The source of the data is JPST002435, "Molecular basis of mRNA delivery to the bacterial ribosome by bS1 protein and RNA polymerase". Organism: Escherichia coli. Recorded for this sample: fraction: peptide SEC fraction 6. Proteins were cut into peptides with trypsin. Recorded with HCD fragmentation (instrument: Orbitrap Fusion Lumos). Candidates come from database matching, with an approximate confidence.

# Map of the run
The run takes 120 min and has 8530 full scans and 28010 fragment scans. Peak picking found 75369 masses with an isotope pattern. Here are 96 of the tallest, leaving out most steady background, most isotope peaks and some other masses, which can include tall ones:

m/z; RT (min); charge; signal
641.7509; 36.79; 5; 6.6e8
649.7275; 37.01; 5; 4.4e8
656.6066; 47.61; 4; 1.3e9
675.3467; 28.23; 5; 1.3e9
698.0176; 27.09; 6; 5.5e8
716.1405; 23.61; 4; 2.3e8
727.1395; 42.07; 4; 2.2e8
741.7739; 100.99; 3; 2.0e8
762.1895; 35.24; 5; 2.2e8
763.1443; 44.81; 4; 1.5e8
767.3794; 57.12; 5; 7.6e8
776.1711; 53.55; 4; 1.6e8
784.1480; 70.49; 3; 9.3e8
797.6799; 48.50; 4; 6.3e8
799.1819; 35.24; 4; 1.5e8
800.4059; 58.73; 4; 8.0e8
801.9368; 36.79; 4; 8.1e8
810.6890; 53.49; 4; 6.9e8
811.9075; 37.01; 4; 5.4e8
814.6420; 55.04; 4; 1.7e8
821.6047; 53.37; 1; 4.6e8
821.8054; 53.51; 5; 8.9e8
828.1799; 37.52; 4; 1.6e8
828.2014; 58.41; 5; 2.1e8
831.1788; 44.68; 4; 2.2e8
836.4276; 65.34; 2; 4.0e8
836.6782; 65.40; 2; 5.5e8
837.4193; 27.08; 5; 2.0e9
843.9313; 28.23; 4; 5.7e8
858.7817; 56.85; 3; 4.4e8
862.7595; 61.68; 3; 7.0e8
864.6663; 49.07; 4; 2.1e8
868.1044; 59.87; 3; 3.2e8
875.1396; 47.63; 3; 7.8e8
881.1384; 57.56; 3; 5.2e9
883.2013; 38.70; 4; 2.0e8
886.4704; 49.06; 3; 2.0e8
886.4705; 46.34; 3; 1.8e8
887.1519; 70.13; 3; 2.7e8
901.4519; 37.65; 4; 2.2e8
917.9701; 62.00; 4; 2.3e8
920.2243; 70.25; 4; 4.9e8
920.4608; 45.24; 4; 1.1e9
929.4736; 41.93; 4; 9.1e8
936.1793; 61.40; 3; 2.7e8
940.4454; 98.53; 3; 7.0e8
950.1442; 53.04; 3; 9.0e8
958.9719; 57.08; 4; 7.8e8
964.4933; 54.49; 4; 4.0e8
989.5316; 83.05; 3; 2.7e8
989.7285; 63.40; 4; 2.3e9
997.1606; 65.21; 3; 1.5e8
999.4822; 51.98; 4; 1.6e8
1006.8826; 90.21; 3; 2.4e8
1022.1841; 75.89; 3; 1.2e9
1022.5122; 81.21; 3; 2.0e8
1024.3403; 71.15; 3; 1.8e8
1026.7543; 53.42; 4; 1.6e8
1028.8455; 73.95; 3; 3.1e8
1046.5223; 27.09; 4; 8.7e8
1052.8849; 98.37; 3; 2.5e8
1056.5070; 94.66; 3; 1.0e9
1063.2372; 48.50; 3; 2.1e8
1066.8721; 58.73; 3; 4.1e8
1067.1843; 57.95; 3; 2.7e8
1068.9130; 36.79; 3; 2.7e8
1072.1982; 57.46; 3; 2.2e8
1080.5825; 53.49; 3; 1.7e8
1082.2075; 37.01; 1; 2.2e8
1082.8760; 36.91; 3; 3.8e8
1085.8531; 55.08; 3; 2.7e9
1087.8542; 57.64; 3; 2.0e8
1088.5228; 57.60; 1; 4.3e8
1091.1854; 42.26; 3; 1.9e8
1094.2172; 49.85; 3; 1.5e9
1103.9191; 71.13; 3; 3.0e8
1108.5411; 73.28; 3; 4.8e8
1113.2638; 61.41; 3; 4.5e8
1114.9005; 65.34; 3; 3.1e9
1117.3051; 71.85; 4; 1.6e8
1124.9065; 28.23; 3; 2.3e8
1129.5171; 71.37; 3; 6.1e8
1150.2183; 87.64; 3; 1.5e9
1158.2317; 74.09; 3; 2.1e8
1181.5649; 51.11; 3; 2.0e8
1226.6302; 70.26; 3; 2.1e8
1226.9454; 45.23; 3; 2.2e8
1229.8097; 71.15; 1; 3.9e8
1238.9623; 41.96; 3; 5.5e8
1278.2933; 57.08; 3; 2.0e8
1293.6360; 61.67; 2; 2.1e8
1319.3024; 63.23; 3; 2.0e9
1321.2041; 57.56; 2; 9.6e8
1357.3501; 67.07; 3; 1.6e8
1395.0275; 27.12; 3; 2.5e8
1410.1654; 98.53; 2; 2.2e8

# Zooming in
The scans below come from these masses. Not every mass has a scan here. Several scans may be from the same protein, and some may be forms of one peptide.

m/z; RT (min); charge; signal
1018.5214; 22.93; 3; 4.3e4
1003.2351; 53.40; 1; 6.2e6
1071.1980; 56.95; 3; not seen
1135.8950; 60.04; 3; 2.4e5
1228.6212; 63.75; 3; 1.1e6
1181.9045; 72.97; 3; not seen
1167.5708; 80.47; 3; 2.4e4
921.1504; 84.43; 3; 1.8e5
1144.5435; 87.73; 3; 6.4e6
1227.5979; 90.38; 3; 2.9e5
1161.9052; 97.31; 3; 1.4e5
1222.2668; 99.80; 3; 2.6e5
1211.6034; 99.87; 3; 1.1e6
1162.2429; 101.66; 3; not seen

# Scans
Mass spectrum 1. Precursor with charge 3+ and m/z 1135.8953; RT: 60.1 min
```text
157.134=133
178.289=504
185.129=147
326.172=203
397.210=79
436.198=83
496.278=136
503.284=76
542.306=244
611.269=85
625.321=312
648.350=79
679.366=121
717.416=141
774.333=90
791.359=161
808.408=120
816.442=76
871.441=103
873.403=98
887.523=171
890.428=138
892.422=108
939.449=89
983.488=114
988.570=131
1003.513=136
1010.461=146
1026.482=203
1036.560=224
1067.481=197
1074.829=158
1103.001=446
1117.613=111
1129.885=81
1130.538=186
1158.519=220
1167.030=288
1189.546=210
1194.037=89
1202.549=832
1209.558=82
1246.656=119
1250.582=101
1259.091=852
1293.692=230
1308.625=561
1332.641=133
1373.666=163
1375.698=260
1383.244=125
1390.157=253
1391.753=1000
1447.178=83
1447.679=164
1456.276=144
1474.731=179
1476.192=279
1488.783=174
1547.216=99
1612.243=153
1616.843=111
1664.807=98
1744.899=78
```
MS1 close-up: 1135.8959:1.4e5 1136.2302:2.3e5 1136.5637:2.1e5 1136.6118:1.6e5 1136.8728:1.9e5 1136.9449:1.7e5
Fragment matches: 542.306 is y6, 679.366 is y7 +H, 808.408 is y8 +E, 939.449 is y9 +M, 1026.482 is y10 +S, 1189.546 is y11 +Y, 1373.666 is y13 +IA, 871.441 is y17++, 1474.731 is y27++, 1664.807 is b15, 1129.885 is parent-H2O+++
Interpretation: AVEGTPFEC[Carbamidomethyl]LKDAFVGPTLIAYSMEHPGAAAR
Reliability: 90%
Also possible: none found
Protein: Large ribosomal subunit protein uL10 (rplJ, P0A7J5)

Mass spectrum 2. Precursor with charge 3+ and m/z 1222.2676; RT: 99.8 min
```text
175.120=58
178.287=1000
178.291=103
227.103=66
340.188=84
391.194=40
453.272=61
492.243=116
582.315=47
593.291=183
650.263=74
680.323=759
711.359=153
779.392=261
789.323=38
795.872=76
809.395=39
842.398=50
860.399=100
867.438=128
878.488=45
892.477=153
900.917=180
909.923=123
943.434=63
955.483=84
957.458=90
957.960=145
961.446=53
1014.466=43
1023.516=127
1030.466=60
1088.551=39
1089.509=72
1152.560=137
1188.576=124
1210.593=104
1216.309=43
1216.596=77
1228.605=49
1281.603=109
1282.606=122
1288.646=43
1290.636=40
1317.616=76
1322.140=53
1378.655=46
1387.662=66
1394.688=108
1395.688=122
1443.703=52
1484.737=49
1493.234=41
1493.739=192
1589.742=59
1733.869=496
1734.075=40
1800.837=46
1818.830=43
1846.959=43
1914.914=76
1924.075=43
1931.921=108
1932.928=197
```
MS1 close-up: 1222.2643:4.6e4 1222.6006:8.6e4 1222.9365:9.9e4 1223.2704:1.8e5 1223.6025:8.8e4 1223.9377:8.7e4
Fragment matches: 175.120 is y1 +R, 391.194 is y3 +SE, 492.243 is y4 +T, 593.291 is y5 +T, 680.323 is y6 +S, 779.392 is y7 +V, 892.477 is y8 +L, 1023.516 is y9 +M, 1152.560 is y10 +E, 1281.603 is y11 +E, 1394.688 is y12 +I, 1733.869 is y15 +PEI, 867.438 is y15++, 1846.959 is y16 +L, 1288.646 is y23++, 650.263 is b5, 860.399 is b7 +PL, 961.446 is b8 +T, 1089.509 is b10 +GA, 1188.576 is b11 +V, 1317.616 is b12 +E, 1589.742 is b15 +SNA, 1818.830 is b17 +QT, 1931.921 is b18 +L, 943.434 is b8-H2O, 1800.837 is b17-H2O, 1914.914 is b18-NH3, 1216.596 is parent-NH3+++, 227.103 is int. PE, 340.188 is int. LPE, 453.272 is int. LPEI, 582.315 is int. PEIIE, 711.359 is int. PEIIEE, 1282.606 is y11 iso1, 1395.688 is y12 iso1, 1932.928 is b18 iso1
Interpretation: TLGC[Carbamidomethyl]W[Dioxidation]PLTGAVESNAQTLPEIIEEMLVSTTSER
Reliability: 85%
Also possible: none found
Protein: Sulfate adenylyltransferase subunit 2 (cysD, Q8X7X4)

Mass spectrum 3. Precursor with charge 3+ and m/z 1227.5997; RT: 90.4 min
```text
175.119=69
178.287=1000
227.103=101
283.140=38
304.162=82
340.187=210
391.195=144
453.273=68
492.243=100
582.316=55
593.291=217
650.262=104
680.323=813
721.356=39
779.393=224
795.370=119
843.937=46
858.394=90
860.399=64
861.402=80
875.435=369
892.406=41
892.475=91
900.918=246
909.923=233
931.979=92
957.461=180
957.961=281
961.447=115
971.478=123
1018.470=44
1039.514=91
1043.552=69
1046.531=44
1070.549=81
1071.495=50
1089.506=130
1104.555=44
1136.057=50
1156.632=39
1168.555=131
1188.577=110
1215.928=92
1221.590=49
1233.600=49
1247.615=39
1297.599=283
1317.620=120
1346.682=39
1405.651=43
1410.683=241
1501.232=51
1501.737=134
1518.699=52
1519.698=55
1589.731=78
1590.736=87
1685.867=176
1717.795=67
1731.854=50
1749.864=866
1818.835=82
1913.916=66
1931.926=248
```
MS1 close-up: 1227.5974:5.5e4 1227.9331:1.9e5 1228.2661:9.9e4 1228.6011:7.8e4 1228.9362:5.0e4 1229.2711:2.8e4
Compared with scan 2, this peptide measures about 16.00 Da heavier. Recurring here: that scan's b18, y1, y3, y4, y5, y6, y7 and y8. Shifted by that mass: scan 2's y9 to 1039.514, y10 to 1168.555, y11 to 1297.599, y12 to 1410.683, y15 to 1749.864.
Fragment matches: 175.119 is y1 +R, 304.162 is y2 +E, 391.195 is y3 +S, 492.243 is y4 +T, 593.291 is y5 +T, 680.323 is y6 +S, 779.393 is y7 +V, 892.475 is y8 +L, 1039.514 is y9 +M[Oxidation], 1168.555 is y10 +E, 1297.599 is y11 +E, 1410.683 is y12 +I, 1749.864 is y15 +PEI, 875.435 is y15++, 931.979 is y16++ +L, 1046.531 is y18++ +QT, 650.262 is b5, 860.399 is b7 +PL, 961.447 is b8 +T, 1018.470 is b9 +G, 1089.506 is b10 +A, 1188.577 is b11 +V, 1317.620 is b12 +E, 1518.699 is b14 +SN, 1589.731 is b15 +A, 1717.795 is b16 +Q, 1818.835 is b17 +T, 1931.926 is b18 +L, 1104.555 is y10-CH4SO, 1233.600 is y11-CH4SO, 1346.682 is y12-CH4SO, 1685.867 is y15-CH4SO, 1731.854 is y15-H2O, 1071.495 is b10-H2O, 1913.916 is b18-H2O, 1221.590 is parent-H2O+++, 227.103 is int. PE, 340.187 is int. LPE, 453.273 is int. LPEI, 582.316 is int. PEIIE, 1519.698 is b14 iso1, 1590.736 is b15 iso1
Interpretation: TLGC[Carbamidomethyl]W[Dioxidation]PLTGAVESNAQTLPEIIEEM[Oxidation]LVSTTSER
Reliability: 85%
Also possible: none found
Protein: Sulfate adenylyltransferase subunit 2 (cysD, Q8X7X4)

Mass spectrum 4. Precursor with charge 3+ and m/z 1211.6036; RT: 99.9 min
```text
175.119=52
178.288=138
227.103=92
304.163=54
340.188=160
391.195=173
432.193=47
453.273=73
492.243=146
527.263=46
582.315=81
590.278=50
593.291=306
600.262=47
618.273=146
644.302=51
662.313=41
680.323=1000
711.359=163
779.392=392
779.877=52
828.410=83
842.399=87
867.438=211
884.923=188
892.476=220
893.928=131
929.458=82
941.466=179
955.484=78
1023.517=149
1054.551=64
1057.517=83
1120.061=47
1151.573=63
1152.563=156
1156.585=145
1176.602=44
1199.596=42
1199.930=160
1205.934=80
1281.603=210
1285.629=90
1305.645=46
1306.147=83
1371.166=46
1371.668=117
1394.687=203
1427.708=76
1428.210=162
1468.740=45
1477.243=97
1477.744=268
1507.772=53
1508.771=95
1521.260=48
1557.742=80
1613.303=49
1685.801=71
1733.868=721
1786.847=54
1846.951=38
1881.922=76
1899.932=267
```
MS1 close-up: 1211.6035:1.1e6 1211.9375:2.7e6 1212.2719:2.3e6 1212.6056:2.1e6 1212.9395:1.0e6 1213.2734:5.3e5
Against scan 2, the neutral mass is about 31.99 Da lighter. Recurring here: scan 2's y8, y9, y10, y11, y12, y15, y15++ and y16. Shifted by that mass: that scan's b5 to 618.273, b7 to 828.410, b8 to 929.458, b10 to 1057.517, b11 to 1156.585.
Fragment matches: 175.119 is y1 +R, 304.163 is y2 +E, 391.195 is y3 +S, 492.243 is y4 +T, 593.291 is y5 +T, 680.323 is y6 +S, 779.392 is y7 +V, 892.476 is y8 +L, 1023.517 is y9 +M, 1152.563 is y10 +E, 1281.603 is y11 +E, 1394.687 is y12 +I, 1507.772 is y13 +I, 1733.868 is y15 +PE, 867.438 is y15++, 1846.951 is y16 +L, 432.193 is b4, 618.273 is b5 +W, 828.410 is b7 +PL, 929.458 is b8 +T, 1057.517 is b10 +GA, 1156.585 is b11 +V, 1285.629 is b12 +E, 1557.742 is b15 +SNA, 1685.801 is b16 +Q, 1786.847 is b17 +T, 1899.932 is b18 +L, 662.313 is y6-H2O, 600.262 is b5-H2O, 1881.922 is b18-H2O, 590.278 is a5, 1205.934 is parent-NH3+++, 227.103 is int. PE, 340.188 is int. LPE, 453.273 is int. LPEI, 582.315 is int. PEIIE, 711.359 is int. PEIIEE, 1508.771 is y13 iso1
Interpretation: TLGC[Carbamidomethyl]WPLTGAVESNAQTLPEIIEEMLVSTTSER
Reliability: 99%
Also possible: none found
Protein: Sulfate adenylyltransferase subunit 2 (cysD, Q8X7X4)

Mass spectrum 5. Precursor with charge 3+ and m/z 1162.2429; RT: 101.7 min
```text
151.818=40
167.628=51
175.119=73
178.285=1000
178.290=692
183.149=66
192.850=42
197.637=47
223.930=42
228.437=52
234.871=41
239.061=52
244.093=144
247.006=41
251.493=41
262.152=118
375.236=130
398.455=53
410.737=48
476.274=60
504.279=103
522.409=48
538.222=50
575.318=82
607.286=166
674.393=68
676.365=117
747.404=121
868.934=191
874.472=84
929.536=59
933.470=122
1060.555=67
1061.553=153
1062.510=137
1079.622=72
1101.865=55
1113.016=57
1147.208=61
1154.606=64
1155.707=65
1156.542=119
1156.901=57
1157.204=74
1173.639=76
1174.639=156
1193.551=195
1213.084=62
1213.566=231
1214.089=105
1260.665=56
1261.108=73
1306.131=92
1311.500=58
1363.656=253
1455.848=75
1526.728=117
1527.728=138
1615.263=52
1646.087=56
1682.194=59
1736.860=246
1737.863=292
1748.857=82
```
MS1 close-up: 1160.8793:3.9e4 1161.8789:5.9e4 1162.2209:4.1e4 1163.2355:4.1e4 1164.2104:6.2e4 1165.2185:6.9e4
Fragment matches: 175.119 is y1 +R, 262.152 is y2 +S, 375.236 is y3 +I, 504.279 is y4 +E, 575.318 is y5 +A, 676.365 is y6 +T, 747.404 is y7 +A, 933.470 is y9 +DA, 1062.510 is y10 +E, 1193.551 is y11 +M, 1363.656 is y13 +GL, 1526.728 is y14 +Y, 1736.860 is y16 +PI, 868.934 is y16++, 1113.016 is y21++, 1156.542 is y22++ +S, 1213.084 is y23++ +I, 1306.131 is y24++ +W, 674.393 is b6, 874.472 is b8 +EA, 1060.555 is b9 +W, 1173.639 is b10 +I, 1260.665 is b11 +S, 1748.857 is b16, 1527.728 is y14 iso1, 1737.863 is y16 iso1
Interpretation: VAVQYIEAWISGN[Deamidated]GC[Carbamidomethyl]VPIYGLMEDAATAEISR
Reliability: 70%
Also possible: VAVQYIEAWISGNGC[Carbamidomethyl]VPIYGLMEDAATAEISR selected as M+1 15%
A deamidated peptide is hard to tell from a heavier isotope of the unmodified one.
Protein: Malate synthase A (aceB, P08997)

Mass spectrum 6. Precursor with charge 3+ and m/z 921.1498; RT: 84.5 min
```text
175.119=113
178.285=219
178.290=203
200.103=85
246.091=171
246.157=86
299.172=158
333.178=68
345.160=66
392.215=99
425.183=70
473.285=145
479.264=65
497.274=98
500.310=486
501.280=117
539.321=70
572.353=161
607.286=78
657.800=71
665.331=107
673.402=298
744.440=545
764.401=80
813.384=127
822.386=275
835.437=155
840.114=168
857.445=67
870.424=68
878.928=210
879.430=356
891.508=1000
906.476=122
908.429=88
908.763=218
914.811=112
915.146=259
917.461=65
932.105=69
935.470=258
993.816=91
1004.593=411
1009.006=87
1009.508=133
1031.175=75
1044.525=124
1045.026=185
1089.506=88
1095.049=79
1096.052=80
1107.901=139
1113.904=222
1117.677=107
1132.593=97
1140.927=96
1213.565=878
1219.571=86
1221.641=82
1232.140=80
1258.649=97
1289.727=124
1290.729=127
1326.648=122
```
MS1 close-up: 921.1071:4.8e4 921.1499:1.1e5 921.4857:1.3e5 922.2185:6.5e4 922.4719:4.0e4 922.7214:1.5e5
Fragment matches: 175.119 is y1 +R, 246.157 is y2 +A, 473.285 is y4 +NL, 572.353 is y5 +V, 673.402 is y6 +T, 744.440 is y7 +A, 891.508 is y8 +F, 1004.593 is y9 +L, 1117.677 is y10 +L, 1289.727 is y12 +GD, 200.103 is b2 +QA, 299.172 is b3 +V, 822.386 is b15++, 878.928 is b16++ +L, 935.470 is b17++ +L, 1009.006 is b18++ +F, 1044.525 is b19++ +A, 1095.049 is b20++ +T, 813.384 is b15-H2O++, 914.811 is parent-H2O+++, 915.146 is parent-NH3+++, 879.430 is b16++ iso1, 1009.508 is b18++ iso1, 1045.026 is b19++ iso1, 1290.729 is y12 iso1
Interpretation: QAVVDQAKLEEEMGDLLFATVNLAR selected as M+1
Reliability: 99%
Also possible: none found
Protein: Nucleoside triphosphate pyrophosphohydrolase (mazG, P0AEY4)

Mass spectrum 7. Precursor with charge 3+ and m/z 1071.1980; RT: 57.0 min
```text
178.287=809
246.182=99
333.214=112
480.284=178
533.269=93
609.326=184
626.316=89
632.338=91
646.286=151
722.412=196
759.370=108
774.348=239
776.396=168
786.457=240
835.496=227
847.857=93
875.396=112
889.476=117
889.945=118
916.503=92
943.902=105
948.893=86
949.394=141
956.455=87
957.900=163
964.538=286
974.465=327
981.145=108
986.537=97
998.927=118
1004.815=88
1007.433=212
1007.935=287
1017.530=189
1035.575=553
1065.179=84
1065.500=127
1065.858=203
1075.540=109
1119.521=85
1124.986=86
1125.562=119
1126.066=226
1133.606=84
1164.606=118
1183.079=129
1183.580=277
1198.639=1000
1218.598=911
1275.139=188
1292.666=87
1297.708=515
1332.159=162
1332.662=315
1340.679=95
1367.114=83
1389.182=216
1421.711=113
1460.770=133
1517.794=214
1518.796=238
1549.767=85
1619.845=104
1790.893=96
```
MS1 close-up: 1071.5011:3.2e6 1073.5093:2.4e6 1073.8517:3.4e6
Fragment matches: 246.182 is y2 +VK, 786.457 is y7, 986.537 is y9 +AE, 1133.606 is y10 +F, 889.945 is y15++, 1017.530 is y18++ +AAL, 1125.562 is y20++ +TD, 1183.079 is y21++ +D, 1218.598 is y22++ +A, 1275.139 is y23++ +I, 1332.159 is y24++ +N, 1389.182 is y25++ +N, 776.396 is b7, 646.286 is b6-NH3, 759.370 is b7-NH3, 1126.066 is y20++ iso1, 1183.580 is y21++ iso1, 1332.662 is y24++ iso1
Interpretation: ALSYNNIADTDAALEC[Carbamidomethyl]VKEFAEPAC[Carbamidomethyl]VIVK
Reliability: 90%
Also possible: none found
Protein: Bifunctional purine biosynthesis protein PurH (purH, Q8X611)

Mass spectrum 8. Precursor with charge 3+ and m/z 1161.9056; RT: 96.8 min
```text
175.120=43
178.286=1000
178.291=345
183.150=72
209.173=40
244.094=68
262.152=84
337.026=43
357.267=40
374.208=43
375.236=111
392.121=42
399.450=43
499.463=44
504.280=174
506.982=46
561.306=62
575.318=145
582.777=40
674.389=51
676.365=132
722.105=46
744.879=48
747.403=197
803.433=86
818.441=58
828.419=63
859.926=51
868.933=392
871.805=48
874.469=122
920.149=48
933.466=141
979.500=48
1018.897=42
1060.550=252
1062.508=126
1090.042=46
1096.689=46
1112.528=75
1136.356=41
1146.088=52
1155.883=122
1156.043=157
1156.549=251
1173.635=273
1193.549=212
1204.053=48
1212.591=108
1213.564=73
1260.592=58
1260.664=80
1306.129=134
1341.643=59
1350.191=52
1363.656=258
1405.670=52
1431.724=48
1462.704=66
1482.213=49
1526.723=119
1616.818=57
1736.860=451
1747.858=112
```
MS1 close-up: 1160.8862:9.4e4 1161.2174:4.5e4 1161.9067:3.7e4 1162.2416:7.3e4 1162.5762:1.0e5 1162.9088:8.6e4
Fragment matches: 175.120 is y1 +R, 262.152 is y2 +S, 375.236 is y3 +I, 504.280 is y4 +E, 575.318 is y5 +A, 676.365 is y6 +T, 747.403 is y7 +A, 374.208 is y7++, 818.441 is y8 +A, 933.466 is y9 +D, 1062.508 is y10 +E, 1193.549 is y11 +M, 1363.656 is y13 +GL, 1526.723 is y14 +Y, 1736.860 is y16 +PI, 868.933 is y16++, 1112.528 is y21++, 1156.043 is y22++ +S, 1212.591 is y23++ +I, 1405.670 is y26++ +EAW, 561.306 is b5, 674.389 is b6 +I, 803.433 is b7 +E, 874.469 is b8 +A, 1060.550 is b9 +W, 1173.635 is b10 +I, 1260.664 is b11 +S, 1431.724 is b13 +GN, 1747.858 is b16 +GC[Carbamidomethyl]V, 859.926 is y16-H2O++, 1156.549 is y22++ iso1
Interpretation: VAVQYIEAWISGNGC[Carbamidomethyl]VPIYGLMEDAATAEISR
Reliability: 99%
Also possible: none found
Protein: Malate synthase A (aceB, P08997)

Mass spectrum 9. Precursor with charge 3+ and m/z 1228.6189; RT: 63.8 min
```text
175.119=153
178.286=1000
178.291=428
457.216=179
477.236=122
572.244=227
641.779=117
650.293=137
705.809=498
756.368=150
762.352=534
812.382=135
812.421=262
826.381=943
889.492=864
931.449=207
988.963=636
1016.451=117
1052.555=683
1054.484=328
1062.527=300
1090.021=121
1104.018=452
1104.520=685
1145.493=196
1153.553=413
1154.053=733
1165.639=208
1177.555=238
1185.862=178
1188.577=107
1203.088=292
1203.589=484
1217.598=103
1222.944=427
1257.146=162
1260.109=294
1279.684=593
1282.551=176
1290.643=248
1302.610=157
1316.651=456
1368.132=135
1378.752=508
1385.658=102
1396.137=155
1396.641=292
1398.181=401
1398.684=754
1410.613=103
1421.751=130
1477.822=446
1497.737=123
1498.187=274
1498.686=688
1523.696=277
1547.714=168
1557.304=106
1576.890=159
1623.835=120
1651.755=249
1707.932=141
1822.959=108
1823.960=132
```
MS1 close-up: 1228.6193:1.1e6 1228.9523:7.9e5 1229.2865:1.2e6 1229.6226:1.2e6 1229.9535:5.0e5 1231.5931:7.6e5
Fragment matches: 175.119 is y1 +R, 889.492 is y8, 1052.555 is y9 +Y, 1165.639 is y10 +L, 1279.684 is y11 +N, 1378.752 is y12 +V, 1477.822 is y13 +V, 1576.890 is y14 +V, 1707.932 is y15 +M, 1822.959 is y16 +D, 457.216 is b4, 572.244 is b5 +D, 756.368 is b7 +AI, 1016.451 is b9 +ME, 1145.493 is b10 +E, 1282.551 is b11 +H, 641.779 is b11++, 1410.613 is b12 +Q, 705.809 is b12++, 1523.696 is b13 +I, 762.352 is b13++, 1651.755 is b14 +Q, 826.381 is b14++, 931.449 is b16++ +PI, 988.963 is b17++ +D, 1054.484 is b18++ +M, 1104.018 is b19++ +V, 1153.553 is b20++ +V, 1203.088 is b21++ +V, 1260.109 is b22++ +N, 1316.651 is b23++ +L, 1398.181 is b24++ +Y, 1222.944 is parent-NH3+++, 1104.520 is b19++ iso1, 1154.053 is b20++ iso1, 1203.589 is b21++ iso1, 1398.684 is b24++ iso1, 1823.960 is y16 iso1
Interpretation: RGQDDAIMEEHQIQPIDMVVVNLYPFAQTVAR
Reliability: 99%
Also possible: none found
Protein: Bifunctional purine biosynthesis protein PurH (purH, Q8X611)

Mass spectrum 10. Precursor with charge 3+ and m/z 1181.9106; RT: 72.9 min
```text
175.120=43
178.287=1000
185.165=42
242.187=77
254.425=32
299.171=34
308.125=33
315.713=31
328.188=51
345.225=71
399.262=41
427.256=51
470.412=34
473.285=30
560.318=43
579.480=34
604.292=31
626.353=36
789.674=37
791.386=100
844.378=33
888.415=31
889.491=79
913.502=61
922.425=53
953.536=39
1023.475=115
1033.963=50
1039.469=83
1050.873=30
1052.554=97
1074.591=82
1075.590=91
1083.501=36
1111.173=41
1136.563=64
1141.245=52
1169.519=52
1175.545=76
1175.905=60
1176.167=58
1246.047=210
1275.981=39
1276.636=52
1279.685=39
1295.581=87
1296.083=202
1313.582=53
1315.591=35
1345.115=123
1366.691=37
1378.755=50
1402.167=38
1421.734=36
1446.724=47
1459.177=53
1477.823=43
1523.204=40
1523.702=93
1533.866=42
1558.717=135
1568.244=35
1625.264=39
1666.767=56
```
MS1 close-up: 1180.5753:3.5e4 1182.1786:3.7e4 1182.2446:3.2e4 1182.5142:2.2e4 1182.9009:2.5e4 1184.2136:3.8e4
Fragment matches: 604.292 is y6, 913.502 is y9 +PVI, 1276.636 is y12 +MMT, 1446.724 is y14 +GI, 1246.047 is y23++, 1295.581 is y24++ +V, 1345.115 is y25++ +V, 1459.177 is y27++ +DL, 1523.204 is y28++ +Q, 1558.717 is y29++ +A, 328.188 is b3 +LVD, 427.256 is b4 +V, 626.353 is b6 +AQ, 953.536 is b9 +DLV, 1315.591 is b24++, 185.165 is a2, 399.262 is a4, 299.171 is int. VAQ, 1296.083 is y24++ iso1, 1523.702 is y28++ iso1
Interpretation: LVDVAQDLVVTEDDC[Carbamidomethyl]GTHEGIMMTPVIEGGDVK selected as M+1
Reliability: 90%
Also possible: none found
Protein: DNA-directed RNA polymerase subunit beta' (rpoC, P0A8T8)

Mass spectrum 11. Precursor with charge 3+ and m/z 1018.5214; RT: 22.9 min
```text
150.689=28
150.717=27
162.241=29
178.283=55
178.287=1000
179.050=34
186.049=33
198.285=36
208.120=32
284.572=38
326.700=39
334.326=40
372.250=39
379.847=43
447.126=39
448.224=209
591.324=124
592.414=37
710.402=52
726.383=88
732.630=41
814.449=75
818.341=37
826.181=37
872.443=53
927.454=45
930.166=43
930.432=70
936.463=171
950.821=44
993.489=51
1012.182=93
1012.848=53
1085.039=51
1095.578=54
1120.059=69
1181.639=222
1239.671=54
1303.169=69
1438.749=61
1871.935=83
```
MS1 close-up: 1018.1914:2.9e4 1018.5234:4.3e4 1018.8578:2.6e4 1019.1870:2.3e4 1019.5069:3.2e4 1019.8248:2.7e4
Fragment matches: none
Interpretation: no peptide assigned

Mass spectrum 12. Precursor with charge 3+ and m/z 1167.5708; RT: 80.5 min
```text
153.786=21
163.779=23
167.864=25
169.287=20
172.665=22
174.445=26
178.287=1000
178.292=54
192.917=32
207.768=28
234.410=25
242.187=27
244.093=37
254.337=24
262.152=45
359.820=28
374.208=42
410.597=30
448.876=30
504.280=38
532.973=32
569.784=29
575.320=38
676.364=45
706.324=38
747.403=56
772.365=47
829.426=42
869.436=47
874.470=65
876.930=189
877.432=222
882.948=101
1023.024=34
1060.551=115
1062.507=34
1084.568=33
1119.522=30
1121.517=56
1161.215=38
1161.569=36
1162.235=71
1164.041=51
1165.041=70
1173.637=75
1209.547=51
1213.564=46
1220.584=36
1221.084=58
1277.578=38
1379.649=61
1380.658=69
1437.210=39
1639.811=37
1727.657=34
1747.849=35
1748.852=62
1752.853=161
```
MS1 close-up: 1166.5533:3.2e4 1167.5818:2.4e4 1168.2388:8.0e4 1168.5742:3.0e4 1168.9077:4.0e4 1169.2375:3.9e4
Fragment matches: 262.152 is y2 +SR, 504.280 is y4 +EI, 575.320 is y5 +A, 676.364 is y6 +T, 747.403 is y7 +A, 374.208 is y7++, 1062.507 is y10 +EDA, 1209.547 is y11 +M[Oxidation], 1379.649 is y13 +GL, 1752.853 is y16 +PIY, 876.930 is y16++, 1164.041 is y22++, 1220.584 is y23++ +I, 874.470 is b8, 1060.551 is b9 +W, 1173.637 is b10 +I, 1747.849 is b16, 242.187 is a3, 1161.569 is parent-NH3+++, 877.432 is y16++ iso1, 1221.084 is y23++ iso1, 1380.658 is y13 iso1, 1748.852 is b16 iso1
Interpretation: VAVQYIEAWISGNGC[Carbamidomethyl]VPIYGLM[Oxidation]EDAATAEISR selected as M+1
Reliability: 90%
Also possible: none found
Protein: Malate synthase A (aceB, P08997)

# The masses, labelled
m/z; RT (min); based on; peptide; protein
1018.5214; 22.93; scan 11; unlabelled; -
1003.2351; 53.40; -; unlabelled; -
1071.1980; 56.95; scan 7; ALSYNNIADTDAALEC[Carbamidomethyl]VKEFAEPAC[Carbamidomethyl]VIVK; purH
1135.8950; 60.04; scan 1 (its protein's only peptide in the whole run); AVEGTPFEC[Carbamidomethyl]LKDAFVGPTLIAYSMEHPGAAAR; rplJ (rests on one peptide)
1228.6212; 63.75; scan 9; RGQDDAIMEEHQIQPIDMVVVNLYPFAQTVAR; purH
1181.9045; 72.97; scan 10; LVDVAQDLVVTEDDC[Carbamidomethyl]GTHEGIMMTPVIEGGDVK selected as M+1; rpoC
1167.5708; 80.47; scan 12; VAVQYIEAWISGNGC[Carbamidomethyl]VPIYGLM[Oxidation]EDAATAEISR selected as M+1; aceB
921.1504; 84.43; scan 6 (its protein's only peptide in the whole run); QAVVDQAKLEEEMGDLLFATVNLAR selected as M+1; mazG (rests on one peptide)
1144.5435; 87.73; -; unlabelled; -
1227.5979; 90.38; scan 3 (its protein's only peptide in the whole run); TLGC[Carbamidomethyl]W[Dioxidation]PLTGAVESNAQTLPEIIEEM[Oxidation]LVSTTSER; cysD (rests on one peptide)
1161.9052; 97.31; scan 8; VAVQYIEAWISGNGC[Carbamidomethyl]VPIYGLMEDAATAEISR; aceB
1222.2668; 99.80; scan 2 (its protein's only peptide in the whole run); TLGC[Carbamidomethyl]W[Dioxidation]PLTGAVESNAQTLPEIIEEMLVSTTSER; cysD (rests on one peptide)
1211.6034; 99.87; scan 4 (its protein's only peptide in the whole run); TLGC[Carbamidomethyl]WPLTGAVESNAQTLPEIIEEMLVSTTSER; cysD (rests on one peptide)
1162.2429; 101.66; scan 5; VAVQYIEAWISGN[Deamidated]GC[Carbamidomethyl]VPIYGLMEDAATAEISR (uncertain); aceB

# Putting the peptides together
- Scans 7 and 9: 2 peptides of Bifunctional purine biosynthesis protein PurH (purH, Q8X611). These scans cover residues 83-114 and 259-287 of its 529 residues.